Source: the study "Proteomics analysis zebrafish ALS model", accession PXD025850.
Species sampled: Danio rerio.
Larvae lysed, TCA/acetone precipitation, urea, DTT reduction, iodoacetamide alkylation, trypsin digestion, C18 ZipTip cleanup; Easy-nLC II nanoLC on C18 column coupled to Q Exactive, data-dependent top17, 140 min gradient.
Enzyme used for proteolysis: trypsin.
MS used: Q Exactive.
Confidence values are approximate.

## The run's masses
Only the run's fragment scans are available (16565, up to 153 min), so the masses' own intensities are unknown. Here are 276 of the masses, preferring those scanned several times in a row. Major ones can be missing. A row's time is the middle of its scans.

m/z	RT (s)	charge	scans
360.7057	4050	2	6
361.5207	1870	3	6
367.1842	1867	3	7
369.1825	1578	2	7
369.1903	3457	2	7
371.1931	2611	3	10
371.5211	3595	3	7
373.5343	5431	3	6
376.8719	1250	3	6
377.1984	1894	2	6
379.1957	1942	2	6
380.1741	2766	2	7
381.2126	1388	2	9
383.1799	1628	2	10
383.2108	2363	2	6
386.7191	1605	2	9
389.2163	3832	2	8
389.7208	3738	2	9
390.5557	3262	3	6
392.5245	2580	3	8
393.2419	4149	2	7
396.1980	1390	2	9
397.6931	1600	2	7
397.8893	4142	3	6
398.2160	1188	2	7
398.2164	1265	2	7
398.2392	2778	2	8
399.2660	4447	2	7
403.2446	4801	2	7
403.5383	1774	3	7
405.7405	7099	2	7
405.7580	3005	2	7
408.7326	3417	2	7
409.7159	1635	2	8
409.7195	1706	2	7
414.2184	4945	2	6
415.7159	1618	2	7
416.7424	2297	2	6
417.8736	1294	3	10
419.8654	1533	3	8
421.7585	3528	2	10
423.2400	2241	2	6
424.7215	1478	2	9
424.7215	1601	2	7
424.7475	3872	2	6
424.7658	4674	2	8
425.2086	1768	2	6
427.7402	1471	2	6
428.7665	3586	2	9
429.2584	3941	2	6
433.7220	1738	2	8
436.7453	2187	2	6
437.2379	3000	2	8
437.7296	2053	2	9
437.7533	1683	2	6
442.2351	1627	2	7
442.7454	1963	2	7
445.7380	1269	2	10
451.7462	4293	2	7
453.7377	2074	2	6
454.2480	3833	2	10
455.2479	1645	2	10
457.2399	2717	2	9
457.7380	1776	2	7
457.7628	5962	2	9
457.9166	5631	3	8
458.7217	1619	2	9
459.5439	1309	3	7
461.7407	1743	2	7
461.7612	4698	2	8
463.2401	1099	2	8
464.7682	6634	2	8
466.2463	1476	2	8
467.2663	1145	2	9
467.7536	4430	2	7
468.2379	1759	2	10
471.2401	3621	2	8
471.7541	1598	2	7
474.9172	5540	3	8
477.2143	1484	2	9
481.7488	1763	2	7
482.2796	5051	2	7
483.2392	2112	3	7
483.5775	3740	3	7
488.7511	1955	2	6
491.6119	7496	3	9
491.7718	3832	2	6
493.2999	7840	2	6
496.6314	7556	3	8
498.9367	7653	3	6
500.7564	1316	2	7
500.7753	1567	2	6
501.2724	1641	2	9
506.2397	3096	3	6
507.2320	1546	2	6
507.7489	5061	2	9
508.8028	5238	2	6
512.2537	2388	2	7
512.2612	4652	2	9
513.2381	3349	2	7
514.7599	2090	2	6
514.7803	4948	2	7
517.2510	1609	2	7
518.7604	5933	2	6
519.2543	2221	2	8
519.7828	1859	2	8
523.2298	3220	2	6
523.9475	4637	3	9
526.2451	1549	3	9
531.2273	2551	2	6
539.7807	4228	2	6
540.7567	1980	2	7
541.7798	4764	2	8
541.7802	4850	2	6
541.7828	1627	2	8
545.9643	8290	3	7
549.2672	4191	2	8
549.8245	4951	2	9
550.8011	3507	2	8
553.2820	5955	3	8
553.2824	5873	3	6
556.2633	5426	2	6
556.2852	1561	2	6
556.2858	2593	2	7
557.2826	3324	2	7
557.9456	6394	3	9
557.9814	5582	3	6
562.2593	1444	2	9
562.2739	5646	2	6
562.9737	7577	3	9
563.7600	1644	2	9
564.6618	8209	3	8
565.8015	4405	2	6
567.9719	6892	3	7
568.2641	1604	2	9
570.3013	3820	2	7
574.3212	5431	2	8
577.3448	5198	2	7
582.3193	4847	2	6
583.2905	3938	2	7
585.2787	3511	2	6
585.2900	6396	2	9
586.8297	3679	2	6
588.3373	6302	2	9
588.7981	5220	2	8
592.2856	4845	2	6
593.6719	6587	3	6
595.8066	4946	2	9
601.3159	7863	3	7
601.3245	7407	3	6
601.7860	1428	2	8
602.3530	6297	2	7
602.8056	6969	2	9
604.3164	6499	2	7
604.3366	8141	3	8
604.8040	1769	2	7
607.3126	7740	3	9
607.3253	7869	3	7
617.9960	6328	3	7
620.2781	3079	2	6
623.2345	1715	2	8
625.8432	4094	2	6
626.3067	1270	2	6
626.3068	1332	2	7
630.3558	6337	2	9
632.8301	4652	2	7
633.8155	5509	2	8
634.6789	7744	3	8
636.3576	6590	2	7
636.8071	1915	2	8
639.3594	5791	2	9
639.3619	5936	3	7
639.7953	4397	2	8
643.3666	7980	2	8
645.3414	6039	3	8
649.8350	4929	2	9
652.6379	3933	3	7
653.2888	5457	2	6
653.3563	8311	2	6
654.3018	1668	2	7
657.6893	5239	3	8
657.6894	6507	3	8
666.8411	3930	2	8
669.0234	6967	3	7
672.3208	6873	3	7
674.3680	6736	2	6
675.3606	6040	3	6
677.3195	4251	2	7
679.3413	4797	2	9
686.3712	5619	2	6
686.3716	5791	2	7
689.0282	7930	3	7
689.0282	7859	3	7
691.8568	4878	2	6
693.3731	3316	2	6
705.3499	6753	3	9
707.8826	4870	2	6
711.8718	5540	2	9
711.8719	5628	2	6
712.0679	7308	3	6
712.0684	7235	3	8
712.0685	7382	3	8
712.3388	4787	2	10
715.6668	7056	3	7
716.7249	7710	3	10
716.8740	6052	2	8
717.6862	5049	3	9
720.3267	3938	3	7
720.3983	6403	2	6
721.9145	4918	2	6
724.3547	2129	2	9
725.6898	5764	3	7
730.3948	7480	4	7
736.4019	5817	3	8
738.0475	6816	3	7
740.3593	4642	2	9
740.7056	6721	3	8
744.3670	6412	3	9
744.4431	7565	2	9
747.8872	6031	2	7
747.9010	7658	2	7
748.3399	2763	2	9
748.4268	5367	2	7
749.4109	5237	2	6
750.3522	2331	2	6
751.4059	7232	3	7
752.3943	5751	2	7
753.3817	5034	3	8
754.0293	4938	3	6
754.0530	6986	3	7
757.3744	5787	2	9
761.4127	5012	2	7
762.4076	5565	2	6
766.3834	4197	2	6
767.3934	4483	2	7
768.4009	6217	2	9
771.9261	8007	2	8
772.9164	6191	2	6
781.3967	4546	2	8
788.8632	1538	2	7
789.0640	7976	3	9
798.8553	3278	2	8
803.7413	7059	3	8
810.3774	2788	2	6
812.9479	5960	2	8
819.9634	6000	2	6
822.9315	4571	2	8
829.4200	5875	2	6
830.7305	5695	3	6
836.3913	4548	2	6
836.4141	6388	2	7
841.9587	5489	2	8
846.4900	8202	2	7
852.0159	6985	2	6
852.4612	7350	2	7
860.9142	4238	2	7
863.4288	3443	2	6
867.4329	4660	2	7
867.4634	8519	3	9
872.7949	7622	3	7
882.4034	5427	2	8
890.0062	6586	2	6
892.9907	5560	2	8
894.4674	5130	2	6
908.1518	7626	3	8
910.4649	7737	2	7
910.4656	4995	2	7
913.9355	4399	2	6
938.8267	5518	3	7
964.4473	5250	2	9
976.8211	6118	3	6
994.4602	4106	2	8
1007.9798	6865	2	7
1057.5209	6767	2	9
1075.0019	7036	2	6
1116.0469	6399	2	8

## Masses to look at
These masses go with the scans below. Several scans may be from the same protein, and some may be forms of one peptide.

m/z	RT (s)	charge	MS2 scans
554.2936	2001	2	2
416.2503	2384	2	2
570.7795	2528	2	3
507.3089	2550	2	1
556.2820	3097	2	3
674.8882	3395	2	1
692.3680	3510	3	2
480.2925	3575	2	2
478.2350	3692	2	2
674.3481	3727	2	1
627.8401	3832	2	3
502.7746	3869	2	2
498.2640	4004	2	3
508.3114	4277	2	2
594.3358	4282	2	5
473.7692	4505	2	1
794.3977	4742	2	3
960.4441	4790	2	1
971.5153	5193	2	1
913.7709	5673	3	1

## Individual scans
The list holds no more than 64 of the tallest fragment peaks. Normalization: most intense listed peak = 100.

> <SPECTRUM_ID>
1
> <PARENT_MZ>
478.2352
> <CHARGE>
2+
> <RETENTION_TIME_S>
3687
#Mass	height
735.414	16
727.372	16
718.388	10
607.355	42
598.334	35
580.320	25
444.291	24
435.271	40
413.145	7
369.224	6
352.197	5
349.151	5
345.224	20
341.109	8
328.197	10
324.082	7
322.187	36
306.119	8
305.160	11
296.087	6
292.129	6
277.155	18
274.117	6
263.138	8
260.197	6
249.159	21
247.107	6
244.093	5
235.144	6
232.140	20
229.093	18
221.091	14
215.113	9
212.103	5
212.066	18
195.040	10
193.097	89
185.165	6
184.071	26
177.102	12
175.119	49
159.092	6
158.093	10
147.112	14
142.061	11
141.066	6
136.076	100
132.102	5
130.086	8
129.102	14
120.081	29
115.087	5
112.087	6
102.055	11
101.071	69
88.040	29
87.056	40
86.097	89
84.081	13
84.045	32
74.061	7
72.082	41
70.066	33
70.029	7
Marked peaks: 84.05 immonium E-H2O, 86.10 immonium L/I, 87.06 a1, 102.06 immonium E, 112.09 immonium R-NH3, 120.08 immonium F, 136.08 immonium Y, 158.09 y1-NH3, 175.12 y1, 212.07 b2-NH3, 229.09 b2, 305.16 y2-NH3, 322.19 y2, 341.11 b3-NH3, 435.27 y3, 580.32 y4-H2O, 598.33 y4, 727.37 y5
Candidate sequences:
1) NNEYIFR (confidence 99%)
From: Titin isoform X4 (ttn.1, A0AC58GHI6)

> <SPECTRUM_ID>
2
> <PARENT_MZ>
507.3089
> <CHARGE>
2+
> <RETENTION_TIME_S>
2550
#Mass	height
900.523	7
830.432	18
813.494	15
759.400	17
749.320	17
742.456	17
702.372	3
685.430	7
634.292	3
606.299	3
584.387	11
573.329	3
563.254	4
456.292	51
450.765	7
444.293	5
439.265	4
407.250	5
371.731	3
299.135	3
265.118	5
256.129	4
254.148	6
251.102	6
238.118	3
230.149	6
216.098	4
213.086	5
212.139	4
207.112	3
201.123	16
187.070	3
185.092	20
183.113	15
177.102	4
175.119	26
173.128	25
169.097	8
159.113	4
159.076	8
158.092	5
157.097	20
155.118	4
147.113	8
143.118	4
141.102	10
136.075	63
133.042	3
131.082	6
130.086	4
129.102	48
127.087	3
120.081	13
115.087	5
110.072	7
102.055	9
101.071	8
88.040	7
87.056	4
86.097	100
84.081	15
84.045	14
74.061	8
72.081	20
Marked peaks: 74.06 immonium T, 84.08 immonium K-NH3, 86.10 immonium L/I, 131.08 internal SA-CO, 141.10 internal PA-CO, 158.09 y1-NH3, 159.08 internal SA, 169.10 internal PA, 173.13 a2, 175.12 y1, 183.11 b2-H2O, 201.12 b2, 212.14 internal TK-H2O, 216.10 internal SAG, 230.15 internal TK, 254.15 b3-H2O, 371.73 y7++, 407.25 y8++, 439.27 y4-NH3, 450.77 y9++, 456.29 y4, 584.39 y5, 685.43 y6, 742.46 y7, 813.49 y8, 900.52 y9
Candidate sequences:
1) LSAGTKPALR (confidence 99%)
From: Titin isoform X4 (ttn.1, A0AC58GHI6)

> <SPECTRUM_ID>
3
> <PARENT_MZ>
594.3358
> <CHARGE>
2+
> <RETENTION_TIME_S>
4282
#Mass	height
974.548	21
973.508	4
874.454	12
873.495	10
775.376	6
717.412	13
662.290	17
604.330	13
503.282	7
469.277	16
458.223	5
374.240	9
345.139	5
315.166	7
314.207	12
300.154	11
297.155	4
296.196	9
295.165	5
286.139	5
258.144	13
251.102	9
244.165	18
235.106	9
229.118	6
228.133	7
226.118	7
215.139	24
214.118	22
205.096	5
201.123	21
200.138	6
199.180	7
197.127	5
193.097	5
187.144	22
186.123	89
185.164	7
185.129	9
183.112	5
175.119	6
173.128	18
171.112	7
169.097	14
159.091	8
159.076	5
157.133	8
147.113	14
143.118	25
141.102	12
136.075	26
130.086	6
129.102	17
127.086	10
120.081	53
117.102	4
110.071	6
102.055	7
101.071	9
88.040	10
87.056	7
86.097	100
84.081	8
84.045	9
Marked peaks: 84.05 immonium E-H2O, 84.08 immonium K-NH3, 86.10 immonium L/I, 87.06 a1, 102.06 immonium E, 129.10 y1-H2O, 130.09 y1-NH3, 147.11 y1, 186.12 a2, 214.12 b2, 258.14 internal VTG, 296.20 internal VIT-H2O, 297.16 b3-H2O, 314.21 internal VIT, 315.17 b3, 345.14 internal TEN, 374.24 y3, 458.22 internal ITEN, 503.28 y4, 604.33 y5, 717.41 y6, 873.50 y8, 974.55 y9
Candidate sequences:
1) NVTGVITENIK (confidence 99%)
From: Titin isoform X4 (ttn.1, A0AC58GHI6)

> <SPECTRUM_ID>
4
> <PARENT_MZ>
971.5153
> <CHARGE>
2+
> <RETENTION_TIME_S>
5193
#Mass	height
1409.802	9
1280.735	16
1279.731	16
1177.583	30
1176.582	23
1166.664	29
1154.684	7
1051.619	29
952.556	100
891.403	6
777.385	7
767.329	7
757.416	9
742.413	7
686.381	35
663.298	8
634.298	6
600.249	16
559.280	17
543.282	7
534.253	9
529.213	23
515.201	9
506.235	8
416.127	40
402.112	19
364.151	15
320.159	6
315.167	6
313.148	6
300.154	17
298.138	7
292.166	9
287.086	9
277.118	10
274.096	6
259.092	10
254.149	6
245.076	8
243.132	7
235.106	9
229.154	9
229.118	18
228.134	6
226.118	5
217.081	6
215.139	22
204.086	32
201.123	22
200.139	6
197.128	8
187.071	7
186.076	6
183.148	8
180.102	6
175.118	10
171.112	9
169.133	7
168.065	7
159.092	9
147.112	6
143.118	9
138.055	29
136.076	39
Marked peaks: 143.12 a2, 147.11 y1, 171.11 b2, 300.15 b3, 364.15 internal ESF, 534.25 b5, 663.30 b6, 742.41 y7, 891.40 b8, 952.56 y9, 1051.62 y10, 1166.66 y11, 1279.73 y12, 1280.74 y12 iso1
Candidate sequences:
1) IGESFEIDVPISGRPTPK (confidence 99%)
From: Titin isoform X4 (ttn.1, A0AC58GHI6)

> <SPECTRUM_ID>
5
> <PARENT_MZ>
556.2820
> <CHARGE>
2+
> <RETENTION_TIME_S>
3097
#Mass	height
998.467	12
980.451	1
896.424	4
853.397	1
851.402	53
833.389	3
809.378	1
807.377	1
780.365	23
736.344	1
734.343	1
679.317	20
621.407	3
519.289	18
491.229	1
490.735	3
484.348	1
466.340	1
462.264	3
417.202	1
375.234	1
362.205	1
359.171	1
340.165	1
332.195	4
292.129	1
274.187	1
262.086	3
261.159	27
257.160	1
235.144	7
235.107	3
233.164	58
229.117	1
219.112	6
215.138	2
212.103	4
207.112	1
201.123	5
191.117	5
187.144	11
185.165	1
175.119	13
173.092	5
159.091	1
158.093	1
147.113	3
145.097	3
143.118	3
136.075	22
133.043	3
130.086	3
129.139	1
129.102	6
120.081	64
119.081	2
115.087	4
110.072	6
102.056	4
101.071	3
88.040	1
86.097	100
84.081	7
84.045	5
Marked peaks: 86.10 immonium L/I, 120.08 immonium F, 133.04 immonium C(cam), 145.10 internal AT-CO, 158.09 y1-NH3, 173.09 internal AT, 175.12 y1, 191.12 internal FA-CO, 201.12 internal TV, 219.11 internal FA, 233.16 a2, 257.16 y2-NH3, 261.16 b2, 262.09 internal TC(cam), 274.19 y2, 332.20 b3, 340.17 y6++, 375.23 y3, 417.20 y8-H2O++, 462.26 y4, 490.74 y9-H2O++, 491.23 y9-NH3++, 519.29 y5, 679.32 y6, 780.37 y7, 833.39 y8-H2O, 851.40 y8, 980.45 y9-H2O, 998.47 y9
Candidate sequences:
1) IFATC(cam)GSTVR (confidence 99%)
From: Titin isoform X4 (ttn.1, A0AC58GHI6)

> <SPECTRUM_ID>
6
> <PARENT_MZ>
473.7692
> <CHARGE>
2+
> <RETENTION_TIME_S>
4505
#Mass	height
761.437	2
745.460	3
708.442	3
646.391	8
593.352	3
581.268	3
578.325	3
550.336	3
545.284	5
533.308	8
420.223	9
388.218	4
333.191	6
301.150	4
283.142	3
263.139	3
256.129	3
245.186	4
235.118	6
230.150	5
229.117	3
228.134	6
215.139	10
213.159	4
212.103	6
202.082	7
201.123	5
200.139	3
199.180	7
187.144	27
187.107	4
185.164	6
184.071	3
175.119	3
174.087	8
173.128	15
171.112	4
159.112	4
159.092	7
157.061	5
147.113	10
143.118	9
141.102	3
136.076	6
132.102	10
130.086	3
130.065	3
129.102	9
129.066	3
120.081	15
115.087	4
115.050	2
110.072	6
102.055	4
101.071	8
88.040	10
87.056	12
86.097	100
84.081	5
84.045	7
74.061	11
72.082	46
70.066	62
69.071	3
Marked peaks: 72.08 immonium V, 84.08 immonium K-NH3, 86.10 immonium L/I, 87.06 a1, 129.10 y1-H2O, 130.09 y1-NH3, 147.11 y1, 159.09 immonium W, 159.11 internal SV-CO, 173.13 internal IS-CO, 174.09 a2, 184.07 b2-H2O, 185.16 internal VI-CO, 187.11 internal SV, 201.12 internal IS, 202.08 b2, 213.16 internal VI, 283.14 b3-H2O, 301.15 b3, 333.19 y2, 420.22 y3, 533.31 y4, 646.39 y5, 745.46 y6
Candidate sequences:
1) NSVIISWK (confidence 99%)
From: Titin isoform X4 (ttn.1, A0AC58GHI6)

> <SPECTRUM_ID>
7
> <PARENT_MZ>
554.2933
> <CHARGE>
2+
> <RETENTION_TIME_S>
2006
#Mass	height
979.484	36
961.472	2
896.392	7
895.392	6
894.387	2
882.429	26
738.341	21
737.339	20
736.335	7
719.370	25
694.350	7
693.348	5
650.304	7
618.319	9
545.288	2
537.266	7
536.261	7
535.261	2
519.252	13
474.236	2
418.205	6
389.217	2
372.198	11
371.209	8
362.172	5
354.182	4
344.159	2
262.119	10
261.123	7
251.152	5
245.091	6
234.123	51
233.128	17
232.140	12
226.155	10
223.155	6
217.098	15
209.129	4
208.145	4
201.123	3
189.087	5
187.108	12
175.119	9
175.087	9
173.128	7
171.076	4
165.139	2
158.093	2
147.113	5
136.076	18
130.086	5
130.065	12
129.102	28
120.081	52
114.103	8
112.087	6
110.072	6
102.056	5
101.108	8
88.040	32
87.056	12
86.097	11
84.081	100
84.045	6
Marked peaks: 84.05 immonium E-H2O, 84.08 immonium K-NH3, 101.11 a1, 102.06 immonium E, 112.09 immonium R-NH3, 136.08 immonium Y, 158.09 y1-NH3, 175.12 y1, 208.15 b2-H2O, 209.13 b2-NH3, 226.16 b2, 232.14 y2, 344.16 y3-NH3, 362.17 internal PYT, 371.21 b3-H2O, 389.22 b3, 418.21 y4, 519.25 y5, 545.29 precursor-H2O++, 618.32 y6, 719.37 y7, 882.43 y8, 961.47 y9-H2O, 979.48 y9
Candidate sequences:
1) KPYTVTGEGR (confidence 99%)
From: Titin isoform X4 (ttn.1, A0AC58GHI6)

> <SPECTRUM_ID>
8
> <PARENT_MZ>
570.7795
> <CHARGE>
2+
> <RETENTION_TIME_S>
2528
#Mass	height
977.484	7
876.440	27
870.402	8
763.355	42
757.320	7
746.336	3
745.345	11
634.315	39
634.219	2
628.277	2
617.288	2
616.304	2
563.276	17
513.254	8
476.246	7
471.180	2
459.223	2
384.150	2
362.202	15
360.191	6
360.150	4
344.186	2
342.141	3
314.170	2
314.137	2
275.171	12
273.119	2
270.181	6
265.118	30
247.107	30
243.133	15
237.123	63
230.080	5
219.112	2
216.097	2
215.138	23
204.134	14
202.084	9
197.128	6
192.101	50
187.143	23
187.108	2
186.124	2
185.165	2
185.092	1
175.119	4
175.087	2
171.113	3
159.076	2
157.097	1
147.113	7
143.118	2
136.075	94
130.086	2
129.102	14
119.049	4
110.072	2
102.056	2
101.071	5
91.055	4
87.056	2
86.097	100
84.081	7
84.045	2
Marked peaks: 84.05 immonium E-H2O, 84.08 immonium K-NH3, 86.10 immonium L/I, 87.06 immonium N, 102.06 immonium E, 129.10 y1-H2O, 130.09 y1-NH3, 136.08 immonium Y, 147.11 y1, 159.08 internal AS, 186.12 y2-H2O, 187.11 y2-NH3, 187.14 internal TI-CO, 197.13 internal TI-H2O, 202.08 internal SN, 204.13 y2, 215.14 internal TI, 216.10 internal SAG, 237.12 a2, 243.13 internal IE, 247.11 b2-H2O, 265.12 b2, 273.12 internal ASN, 275.17 y3, 314.17 internal IEA, 360.15 internal ASNS, 360.19 b3-H2O, 362.20 y4, 459.22 y5-NH3, 476.25 y5, 563.28 y6, 616.30 y7-H2O, 617.29 y7-NH3, 634.32 y7, 745.35 y8-H2O, 746.34 y8-NH3, 763.36 y8, 876.44 y9, 977.48 y10
Candidate sequences:
1) YTIEASNSAGK (confidence 99%)
From: Titin isoform X4 (ttn.1, A0AC58GHI6)

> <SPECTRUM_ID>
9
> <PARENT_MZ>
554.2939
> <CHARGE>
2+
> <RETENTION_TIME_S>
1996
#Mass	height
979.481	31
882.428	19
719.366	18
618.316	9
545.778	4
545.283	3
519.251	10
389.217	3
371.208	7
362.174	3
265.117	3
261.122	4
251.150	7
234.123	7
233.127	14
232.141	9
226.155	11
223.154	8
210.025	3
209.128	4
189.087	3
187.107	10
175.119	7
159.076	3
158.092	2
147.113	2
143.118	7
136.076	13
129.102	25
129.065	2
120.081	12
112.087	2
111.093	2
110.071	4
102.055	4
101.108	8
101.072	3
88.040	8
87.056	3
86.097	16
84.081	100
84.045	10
Same precursor as scan 7 and at about the same time. The peaks in common include scan 7's b3, y1, y2, y5, y6, y7, y8 and y9.
Marked peaks: 84.05 immonium E-H2O, 84.08 immonium K-NH3, 101.11 a1, 102.06 immonium E, 112.09 immonium R-NH3, 136.08 immonium Y, 158.09 y1-NH3, 175.12 y1, 209.13 b2-NH3, 226.16 b2, 232.14 y2, 371.21 b3-H2O, 389.22 b3, 519.25 y5, 545.28 precursor-H2O++, 545.78 precursor-NH3++, 618.32 y6, 719.37 y7, 882.43 y8, 979.48 y9
Candidate sequences:
1) KPYTVTGEGR (confidence 99%)
From: Titin isoform X4 (ttn.1, A0AC58GHI6)

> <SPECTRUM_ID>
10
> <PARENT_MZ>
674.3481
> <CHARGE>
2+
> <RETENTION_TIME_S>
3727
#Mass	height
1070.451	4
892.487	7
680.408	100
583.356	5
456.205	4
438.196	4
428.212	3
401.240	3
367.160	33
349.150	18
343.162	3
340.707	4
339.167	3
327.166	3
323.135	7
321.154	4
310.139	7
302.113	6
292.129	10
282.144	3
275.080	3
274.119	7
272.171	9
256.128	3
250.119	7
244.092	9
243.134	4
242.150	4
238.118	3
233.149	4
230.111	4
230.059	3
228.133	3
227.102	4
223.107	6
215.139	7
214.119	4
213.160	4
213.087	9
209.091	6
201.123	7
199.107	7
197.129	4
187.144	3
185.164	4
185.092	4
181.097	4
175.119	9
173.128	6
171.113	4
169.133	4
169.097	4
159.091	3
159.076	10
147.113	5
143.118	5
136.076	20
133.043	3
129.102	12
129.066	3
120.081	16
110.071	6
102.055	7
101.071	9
Marked peaks: 101.07 internal GA-CO, 102.06 a1, 129.07 internal GA, 159.08 internal TG, 169.10 internal AP, 175.12 y1, 185.09 internal PD-CO, 187.14 internal TI-CO, 197.13 internal TI-H2O, 199.11 a2, 209.09 b2-H2O, 213.09 internal PD, 215.14 internal TI, 227.10 b2, 230.11 internal TGA, 238.12 internal PTG-H2O, 256.13 internal PTG, 272.17 y2, 310.14 b3-H2O, 327.17 internal PTGA, 340.71 y6++, 367.16 b4-H2O, 428.21 a5, 438.20 b5-H2O, 456.21 b5, 583.36 y5, 680.41 y6, 892.49 y8
Candidate sequences:
1) EPTGAPDPPTIPR (confidence 99%)
From: Titin isoform X4 (ttn.1, A0AC58GHI6)

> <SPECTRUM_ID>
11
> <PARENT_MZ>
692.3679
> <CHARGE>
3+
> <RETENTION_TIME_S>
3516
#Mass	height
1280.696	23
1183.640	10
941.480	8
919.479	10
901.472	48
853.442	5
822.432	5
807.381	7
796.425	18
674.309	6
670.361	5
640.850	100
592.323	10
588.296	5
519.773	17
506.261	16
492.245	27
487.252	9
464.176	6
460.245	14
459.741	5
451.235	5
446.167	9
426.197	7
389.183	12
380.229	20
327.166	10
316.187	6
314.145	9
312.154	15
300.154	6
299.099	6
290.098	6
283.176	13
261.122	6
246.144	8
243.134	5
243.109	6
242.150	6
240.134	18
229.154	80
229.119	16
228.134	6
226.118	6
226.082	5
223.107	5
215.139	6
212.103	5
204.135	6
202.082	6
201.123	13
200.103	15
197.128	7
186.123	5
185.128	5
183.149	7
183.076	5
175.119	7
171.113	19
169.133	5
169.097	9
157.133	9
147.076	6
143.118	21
Marked peaks: 143.12 a2, 171.11 b2, 175.12 y1, 242.15 b3, 283.18 internal PGK, 312.15 internal PVD, 314.15 internal AQN, 380.23 internal PPGK, 426.20 internal NPVD, 451.24 y8++, 506.26 internal PVDPP, 592.32 y11++, 640.85 y12++, 796.43 y15++, 853.44 y16++, 901.47 y8, 1183.64 y11, 1280.70 y12
Candidate sequences:
1) AVAQNPVDPPGKPEVTNVSR (confidence 90%)
From: Titin isoform X4 (ttn.1, A0AC58GHI6)

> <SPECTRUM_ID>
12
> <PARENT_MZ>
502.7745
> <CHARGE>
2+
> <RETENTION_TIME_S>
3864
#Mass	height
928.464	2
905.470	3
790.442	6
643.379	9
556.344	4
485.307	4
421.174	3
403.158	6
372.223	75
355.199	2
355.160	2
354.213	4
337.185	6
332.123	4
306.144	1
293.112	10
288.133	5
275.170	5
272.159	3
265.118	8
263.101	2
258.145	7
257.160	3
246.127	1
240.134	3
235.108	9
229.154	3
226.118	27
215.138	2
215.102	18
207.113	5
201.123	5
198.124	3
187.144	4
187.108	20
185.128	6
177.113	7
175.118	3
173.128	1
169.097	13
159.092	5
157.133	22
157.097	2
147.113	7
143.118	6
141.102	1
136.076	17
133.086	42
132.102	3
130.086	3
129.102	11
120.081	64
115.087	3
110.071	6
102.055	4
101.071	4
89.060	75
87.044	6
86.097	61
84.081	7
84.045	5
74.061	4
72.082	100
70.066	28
Marked peaks: 70.07 immonium P, 72.08 immonium V, 84.05 immonium Q-NH3, 84.08 immonium K-NH3, 86.10 immonium L/I, 101.07 immonium Q, 120.08 immonium F, 129.10 y1-H2O, 130.09 y1-NH3, 147.11 y1, 157.13 internal AI-CO, 185.13 internal AI, 187.11 a2, 198.12 internal PQ-CO, 207.11 internal FS-CO, 215.10 b2, 226.12 internal PQ, 235.11 internal FS, 257.16 y2-H2O, 258.15 y2-NH3, 263.10 internal DF, 272.16 internal SAI, 275.17 y2, 288.13 internal FSA-H2O, 306.14 internal FSA, 354.21 y3-H2O, 355.20 y3-NH3, 372.22 y3, 421.17 internal DFSA, 485.31 y4, 556.34 y5, 643.38 y6, 790.44 y7, 905.47 y8
Candidate sequences:
1) VDFSAIPQK (confidence 99%)
From: Titin isoform X4 (ttn.1, A0AC58GHI6)

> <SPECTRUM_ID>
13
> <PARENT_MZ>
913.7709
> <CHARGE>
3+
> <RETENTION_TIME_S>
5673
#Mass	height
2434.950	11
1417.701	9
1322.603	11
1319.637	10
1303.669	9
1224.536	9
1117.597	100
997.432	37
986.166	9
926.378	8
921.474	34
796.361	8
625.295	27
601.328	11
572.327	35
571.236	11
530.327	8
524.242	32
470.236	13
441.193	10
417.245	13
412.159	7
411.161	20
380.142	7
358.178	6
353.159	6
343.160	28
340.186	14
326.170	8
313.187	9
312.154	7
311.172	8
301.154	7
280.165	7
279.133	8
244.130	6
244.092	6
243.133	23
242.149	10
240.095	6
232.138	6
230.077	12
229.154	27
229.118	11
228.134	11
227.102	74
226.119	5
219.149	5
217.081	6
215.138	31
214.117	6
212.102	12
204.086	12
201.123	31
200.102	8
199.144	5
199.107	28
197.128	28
Marked peaks: 226.12 internal GAP, 230.08 internal DGG, 311.17 internal PVN, 326.17 internal PEV, 411.16 b4, 417.25 y3, 441.19 internal PEVD, 524.24 b5, 530.33 y4, 625.30 b6, 921.47 y7, 997.43 b9, 1117.60 y9, 1322.60 b12, 1417.70 y13
Candidate sequences:
1) DSAHITWDAPEVDGGAPVNNYIIER (confidence 90%)
From: Titin isoform X4 (ttn.1, A0AC58GHI6)

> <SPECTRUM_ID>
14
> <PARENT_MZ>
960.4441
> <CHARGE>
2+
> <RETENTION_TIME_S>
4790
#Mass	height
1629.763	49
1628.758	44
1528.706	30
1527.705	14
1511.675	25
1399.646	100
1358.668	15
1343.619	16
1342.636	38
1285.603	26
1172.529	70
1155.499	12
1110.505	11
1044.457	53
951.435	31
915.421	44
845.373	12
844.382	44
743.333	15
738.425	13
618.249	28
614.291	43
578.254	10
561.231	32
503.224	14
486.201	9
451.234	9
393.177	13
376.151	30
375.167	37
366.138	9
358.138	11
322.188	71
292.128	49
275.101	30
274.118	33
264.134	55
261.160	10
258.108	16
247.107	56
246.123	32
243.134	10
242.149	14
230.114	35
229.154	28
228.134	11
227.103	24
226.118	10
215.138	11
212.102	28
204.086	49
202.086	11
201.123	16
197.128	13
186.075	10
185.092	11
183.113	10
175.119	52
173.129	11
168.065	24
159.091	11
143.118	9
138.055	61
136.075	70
Marked peaks: 136.08 immonium Y, 175.12 y1, 212.10 internal TQ-H2O, 228.13 internal GGL, 230.11 internal TQ, 242.15 internal LQ, 258.11 internal QE, 264.13 a2, 274.12 b2-H2O, 275.10 b2-NH3, 292.13 b2, 322.19 y2, 375.17 b3-H2O, 376.15 b3-NH3, 393.18 b3, 451.23 y3, 503.22 b4-H2O, 561.23 b5-NH3, 578.25 b5, 614.29 y4, 618.25 b6-NH3, 743.33 y5, 844.38 y6, 915.42 y7, 951.44 precursor-H2O++, 1044.46 y8, 1155.50 y9-NH3, 1172.53 y9, 1285.60 y10, 1342.64 y11, 1399.65 y12, 1527.71 y13, 1628.76 y14, 1629.76 y14 iso1
Candidate sequences:
1) QYTQGGLQEATEYEFR (confidence 99%)
From: Titin isoform X4 (ttn.1, A0AC58GHI6)

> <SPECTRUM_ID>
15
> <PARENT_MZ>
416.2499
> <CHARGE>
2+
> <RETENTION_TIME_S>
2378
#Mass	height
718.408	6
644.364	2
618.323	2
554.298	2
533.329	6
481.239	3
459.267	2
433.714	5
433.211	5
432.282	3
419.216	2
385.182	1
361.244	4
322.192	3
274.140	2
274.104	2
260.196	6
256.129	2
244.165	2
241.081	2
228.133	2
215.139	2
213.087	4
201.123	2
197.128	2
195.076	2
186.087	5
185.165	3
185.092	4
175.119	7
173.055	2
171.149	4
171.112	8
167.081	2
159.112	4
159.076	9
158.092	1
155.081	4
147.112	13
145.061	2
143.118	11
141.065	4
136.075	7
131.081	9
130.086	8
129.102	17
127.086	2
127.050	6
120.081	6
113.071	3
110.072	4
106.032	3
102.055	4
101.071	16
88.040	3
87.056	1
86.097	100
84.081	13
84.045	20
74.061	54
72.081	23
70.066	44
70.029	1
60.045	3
Marked peaks: 74.06 immonium T, 84.05 immonium Q-NH3, 84.08 immonium K-NH3, 86.10 immonium L/I, 101.07 immonium Q, 129.10 y1-H2O, 130.09 y1-NH3, 143.12 a2, 147.11 y1, 171.11 b2, 256.13 internal TAT-H2O, 260.20 y2, 274.14 internal TAT, 322.19 y6-H2O++, 361.24 y3, 432.28 y4, 533.33 y5, 554.30 b6-H2O, 644.36 y6-NH3, 718.41 y7
Candidate sequences:
1) LGQTATLK (confidence 99%)
From: Titin isoform X4 (ttn.1, A0AC58GHI6)

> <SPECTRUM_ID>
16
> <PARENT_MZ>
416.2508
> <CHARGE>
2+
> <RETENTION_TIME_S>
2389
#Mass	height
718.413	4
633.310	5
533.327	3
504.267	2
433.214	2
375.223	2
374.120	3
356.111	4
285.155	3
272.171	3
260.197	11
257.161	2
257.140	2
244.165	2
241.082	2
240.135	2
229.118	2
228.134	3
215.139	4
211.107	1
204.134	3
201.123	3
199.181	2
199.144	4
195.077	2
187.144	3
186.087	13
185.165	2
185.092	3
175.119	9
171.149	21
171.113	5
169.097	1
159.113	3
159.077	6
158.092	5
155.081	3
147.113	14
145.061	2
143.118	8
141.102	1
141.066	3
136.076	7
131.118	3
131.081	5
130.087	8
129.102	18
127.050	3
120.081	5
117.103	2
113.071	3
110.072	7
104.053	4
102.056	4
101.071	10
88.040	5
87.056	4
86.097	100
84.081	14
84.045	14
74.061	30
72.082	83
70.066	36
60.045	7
The same precursor as scan 15 and at about the same time. Shared peaks include scan 15's b2, y1, y2, y5 and y7.
Marked peaks: 74.06 immonium T, 84.05 immonium Q-NH3, 84.08 immonium K-NH3, 86.10 immonium L/I, 101.07 immonium Q, 129.10 y1-H2O, 130.09 y1-NH3, 143.12 a2, 147.11 y1, 171.11 b2, 260.20 y2, 533.33 y5, 718.41 y7
Candidate sequences:
1) LGQTATLK (confidence 98%)
From: Titin isoform X4 (ttn.1, A0AC58GHI6)

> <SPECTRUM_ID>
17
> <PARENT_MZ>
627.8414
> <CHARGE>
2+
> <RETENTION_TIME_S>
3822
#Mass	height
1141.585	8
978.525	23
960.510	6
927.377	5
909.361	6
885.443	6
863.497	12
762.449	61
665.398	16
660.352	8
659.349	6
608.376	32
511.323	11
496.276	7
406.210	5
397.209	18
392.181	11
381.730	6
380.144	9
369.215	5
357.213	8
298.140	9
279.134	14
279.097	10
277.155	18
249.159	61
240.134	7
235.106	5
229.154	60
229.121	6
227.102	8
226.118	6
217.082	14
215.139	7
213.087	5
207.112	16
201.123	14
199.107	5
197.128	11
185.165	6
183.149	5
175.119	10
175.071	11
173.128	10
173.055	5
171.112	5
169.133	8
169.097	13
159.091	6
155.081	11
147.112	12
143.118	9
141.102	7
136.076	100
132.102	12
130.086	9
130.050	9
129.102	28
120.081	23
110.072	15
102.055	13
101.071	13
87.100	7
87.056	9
Marked peaks: 129.10 y1-H2O, 130.09 y1-NH3, 136.08 immonium Y, 147.11 y1, 155.08 internal PG, 171.11 internal TP-CO, 199.11 internal TP, 217.08 internal DT, 249.16 a2, 277.16 b2, 279.10 internal YD, 380.14 internal YDT, 381.73 y8++, 392.18 b3, 406.21 internal PGPPG, 511.32 y5, 608.38 y6, 665.40 y7, 762.45 y8, 863.50 y9, 960.51 y10-H2O, 978.53 y10, 1141.59 y11
Candidate sequences:
1) IYDTPGPPGPIK (confidence 99%)
From: Titin isoform X4 (ttn.1, A0AC58GHI6)

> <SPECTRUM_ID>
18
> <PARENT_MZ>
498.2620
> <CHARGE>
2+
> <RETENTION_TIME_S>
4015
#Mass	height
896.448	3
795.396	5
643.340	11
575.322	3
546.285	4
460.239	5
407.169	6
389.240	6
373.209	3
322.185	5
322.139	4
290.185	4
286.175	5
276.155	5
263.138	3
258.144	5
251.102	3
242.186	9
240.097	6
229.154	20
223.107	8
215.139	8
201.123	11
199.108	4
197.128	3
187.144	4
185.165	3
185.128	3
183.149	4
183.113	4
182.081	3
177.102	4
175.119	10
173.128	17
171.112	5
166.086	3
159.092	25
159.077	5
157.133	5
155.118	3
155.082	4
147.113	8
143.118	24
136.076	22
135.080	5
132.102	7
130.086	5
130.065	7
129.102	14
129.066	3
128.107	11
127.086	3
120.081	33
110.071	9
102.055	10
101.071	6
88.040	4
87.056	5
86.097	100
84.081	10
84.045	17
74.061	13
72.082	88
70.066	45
Marked peaks: 72.08 immonium V, 74.06 immonium T, 84.05 immonium E-H2O, 84.08 immonium K-NH3, 86.10 immonium L/I, 102.06 immonium E, 129.10 y1-H2O, 130.09 y1-NH3, 136.08 immonium Y, 147.11 y1, 159.08 internal TG, 159.09 immonium W, 173.13 a2, 183.11 b2-H2O, 201.12 b2, 258.14 b3, 276.16 y2, 322.14 internal TGY, 389.24 y3, 407.17 internal GYW, 575.32 y4, 795.40 y6, 896.45 y7
Candidate sequences:
1) VTGYWIEK (confidence 99%)
From: Titin isoform X4 (ttn.1, A0AC58GHI6)

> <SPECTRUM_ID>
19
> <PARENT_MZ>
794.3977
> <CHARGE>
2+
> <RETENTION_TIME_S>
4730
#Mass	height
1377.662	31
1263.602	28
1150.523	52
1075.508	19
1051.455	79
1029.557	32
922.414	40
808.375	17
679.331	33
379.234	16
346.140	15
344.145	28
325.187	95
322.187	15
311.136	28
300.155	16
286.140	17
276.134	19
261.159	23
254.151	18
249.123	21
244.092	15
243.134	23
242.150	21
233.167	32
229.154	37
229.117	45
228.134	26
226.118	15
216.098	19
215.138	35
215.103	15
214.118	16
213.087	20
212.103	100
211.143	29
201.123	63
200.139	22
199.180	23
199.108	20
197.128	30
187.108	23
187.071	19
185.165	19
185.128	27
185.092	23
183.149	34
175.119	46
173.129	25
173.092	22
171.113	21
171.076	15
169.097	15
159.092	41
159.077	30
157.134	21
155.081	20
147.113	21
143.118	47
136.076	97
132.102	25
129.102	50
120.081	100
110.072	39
Marked peaks: 110.07 immonium H, 120.08 immonium F, 136.08 immonium Y, 175.12 y1, 183.15 a2, 211.14 b2, 322.19 y2, 325.19 b3, 679.33 y5, 808.38 y6, 922.41 y7, 1051.46 y8, 1150.52 y9, 1263.60 y10, 1377.66 y11
Candidate sequences:
1) IPNLVENEGYHFR (confidence 99%)
From: Titin isoform X4 (ttn.1, A0AC58GHI6)

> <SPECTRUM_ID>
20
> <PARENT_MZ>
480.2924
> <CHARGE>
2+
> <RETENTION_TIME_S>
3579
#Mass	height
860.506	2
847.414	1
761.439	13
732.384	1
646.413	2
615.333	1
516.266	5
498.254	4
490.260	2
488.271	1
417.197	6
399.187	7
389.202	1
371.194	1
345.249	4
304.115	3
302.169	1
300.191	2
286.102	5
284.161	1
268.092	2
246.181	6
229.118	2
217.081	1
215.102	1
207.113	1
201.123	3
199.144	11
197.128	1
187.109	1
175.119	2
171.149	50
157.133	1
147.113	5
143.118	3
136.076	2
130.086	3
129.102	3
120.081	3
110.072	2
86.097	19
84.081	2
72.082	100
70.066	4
Marked peaks: 72.08 immonium V, 84.08 immonium K-NH3, 86.10 immonium L/I, 129.10 y1-H2O, 130.09 y1-NH3, 147.11 y1, 171.15 a2, 187.11 internal VD-CO, 199.14 b2, 201.12 internal SL, 215.10 internal VD, 217.08 internal DT, 246.18 y2, 284.16 internal TSL-H2O, 286.10 internal DTS-H2O, 300.19 internal SLV, 302.17 internal TSL, 304.12 internal DTS, 345.25 y3, 417.20 internal DTSL, 615.33 b6, 646.41 y6, 761.44 y7, 860.51 y8
Candidate sequences:
1) VVDTSLVVK (confidence 99%)
From: Titin isoform X4 (ttn.1, A0AC58GHI6)

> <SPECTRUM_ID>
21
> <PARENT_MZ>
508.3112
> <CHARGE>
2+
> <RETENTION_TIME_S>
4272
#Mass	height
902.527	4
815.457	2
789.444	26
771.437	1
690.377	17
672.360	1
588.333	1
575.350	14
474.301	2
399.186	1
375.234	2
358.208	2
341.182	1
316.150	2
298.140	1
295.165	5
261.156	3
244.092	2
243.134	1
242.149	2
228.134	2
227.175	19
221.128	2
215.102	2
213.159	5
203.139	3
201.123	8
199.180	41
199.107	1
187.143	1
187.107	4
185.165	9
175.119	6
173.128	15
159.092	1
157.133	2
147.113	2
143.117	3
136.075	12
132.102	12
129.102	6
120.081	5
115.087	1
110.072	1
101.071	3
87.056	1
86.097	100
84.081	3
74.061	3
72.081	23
Marked peaks: 72.08 immonium V, 74.06 immonium T, 86.10 immonium L/I, 173.13 internal TV-CO, 175.12 y1, 185.17 internal LV-CO, 187.11 internal VD-CO, 199.18 a2, 201.12 internal TV, 213.16 internal LV, 215.10 internal VD, 227.18 b2, 298.14 internal VDT-H2O, 316.15 internal VDT, 358.21 y3-NH3, 375.23 y3, 474.30 y4, 575.35 y5, 672.36 y6-H2O, 690.38 y6, 771.44 y7-H2O, 789.44 y7, 902.53 y8
Candidate sequences:
1) LLVDTVTVR (confidence 99%)
From: Titin isoform X4 (ttn.1, A0AC58GHI6)

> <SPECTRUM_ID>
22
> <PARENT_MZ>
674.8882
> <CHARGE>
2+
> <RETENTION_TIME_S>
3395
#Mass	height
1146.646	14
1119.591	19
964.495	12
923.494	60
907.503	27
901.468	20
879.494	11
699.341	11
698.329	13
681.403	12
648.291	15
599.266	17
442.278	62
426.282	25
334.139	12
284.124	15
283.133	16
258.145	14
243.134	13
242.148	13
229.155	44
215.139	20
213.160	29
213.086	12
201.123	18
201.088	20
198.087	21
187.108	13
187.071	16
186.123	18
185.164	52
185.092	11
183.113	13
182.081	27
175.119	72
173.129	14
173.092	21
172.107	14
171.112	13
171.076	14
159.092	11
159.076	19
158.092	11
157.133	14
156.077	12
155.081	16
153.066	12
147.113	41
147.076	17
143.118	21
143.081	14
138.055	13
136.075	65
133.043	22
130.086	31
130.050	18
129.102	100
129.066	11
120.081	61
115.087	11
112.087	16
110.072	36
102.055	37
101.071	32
Marked peaks: 102.06 immonium E, 112.09 immonium R-NH3, 158.09 y1-NH3, 175.12 y1, 185.16 a2, 213.16 b2, 284.12 internal PEG, 426.28 b4, 442.28 y4, 681.40 b7, 907.50 b9, 923.49 y9, 1119.59 y11-NH3
Candidate sequences:
1) VIGRPSAPEGPLR (confidence 90%)
From: Titin isoform X4 (ttn.1, A0AC58GHI6)

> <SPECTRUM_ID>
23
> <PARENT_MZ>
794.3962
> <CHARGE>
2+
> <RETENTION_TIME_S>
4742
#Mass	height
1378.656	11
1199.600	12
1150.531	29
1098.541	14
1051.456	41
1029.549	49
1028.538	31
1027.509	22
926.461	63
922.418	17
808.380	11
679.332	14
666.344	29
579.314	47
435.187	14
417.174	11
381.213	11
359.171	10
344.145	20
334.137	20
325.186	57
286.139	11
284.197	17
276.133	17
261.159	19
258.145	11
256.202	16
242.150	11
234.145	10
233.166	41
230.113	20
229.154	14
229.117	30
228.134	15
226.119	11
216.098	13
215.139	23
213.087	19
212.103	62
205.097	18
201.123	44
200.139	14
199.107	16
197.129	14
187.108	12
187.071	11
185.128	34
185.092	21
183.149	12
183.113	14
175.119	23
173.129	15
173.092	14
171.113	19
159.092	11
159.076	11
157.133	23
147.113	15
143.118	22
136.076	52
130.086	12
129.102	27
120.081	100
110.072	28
Same precursor as scan 19 and at about the same time. The peaks in common include that scan's b3, y1, y5, y6, y7, y8 and y9.
Marked peaks: 110.07 immonium H, 120.08 immonium F, 136.08 immonium Y, 175.12 y1, 183.15 a2, 325.19 b3, 679.33 y5, 808.38 y6, 922.42 y7, 1051.46 y8, 1150.53 y9
Candidate sequences:
1) IPNLVENEGYHFR (confidence 98%)
From: Titin isoform X4 (ttn.1, A0AC58GHI6)

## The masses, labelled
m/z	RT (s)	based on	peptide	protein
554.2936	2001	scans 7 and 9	KPYTVTGEGR	ttn.1
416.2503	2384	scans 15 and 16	LGQTATLK	ttn.1
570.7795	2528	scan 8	YTIEASNSAGK	ttn.1
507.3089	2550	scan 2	LSAGTKPALR	ttn.1
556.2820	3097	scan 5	IFATC(cam)GSTVR	ttn.1
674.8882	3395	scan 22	VIGRPSAPEGPLR	ttn.1
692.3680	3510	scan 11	AVAQNPVDPPGKPEVTNVSR	ttn.1
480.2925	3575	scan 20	VVDTSLVVK	ttn.1
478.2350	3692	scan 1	NNEYIFR	ttn.1
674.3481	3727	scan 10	EPTGAPDPPTIPR	ttn.1
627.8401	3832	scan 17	IYDTPGPPGPIK	ttn.1
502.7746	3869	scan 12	VDFSAIPQK	ttn.1
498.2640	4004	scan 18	VTGYWIEK	ttn.1
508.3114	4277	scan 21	LLVDTVTVR	ttn.1
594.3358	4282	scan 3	NVTGVITENIK	ttn.1
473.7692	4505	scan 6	NSVIISWK	ttn.1
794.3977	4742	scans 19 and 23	IPNLVENEGYHFR	ttn.1
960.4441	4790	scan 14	QYTQGGLQEATEYEFR	ttn.1
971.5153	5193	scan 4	IGESFEIDVPISGRPTPK	ttn.1
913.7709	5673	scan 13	DSAHITWDAPEVDGGAPVNNYIIER	ttn.1

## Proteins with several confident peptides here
- Scans 1, 2, 3, 4, 5, 6, 7, 8, 9, 10, 11, 12, 13, 14, 15, 16, 17, 18, 19, 20, 21, 22 and 23: 20 peptides of Titin isoform X4 (ttn.1, A0AC58GHI6). These scans cover residues 22969-22986, 23180-23187, 23241-23260, 23286-23295, 23360-23368, 23515-23521, 23645-23657, 23822-23832, 23841-23852, 23859-23883, 24045-24053, 24122-24132, 24531-24543, 24589-24597, 24795-24810, 24833-24842, 24852-24859, 24942-24951, 25042-25049 and 25089-25101 of its 27519 residues.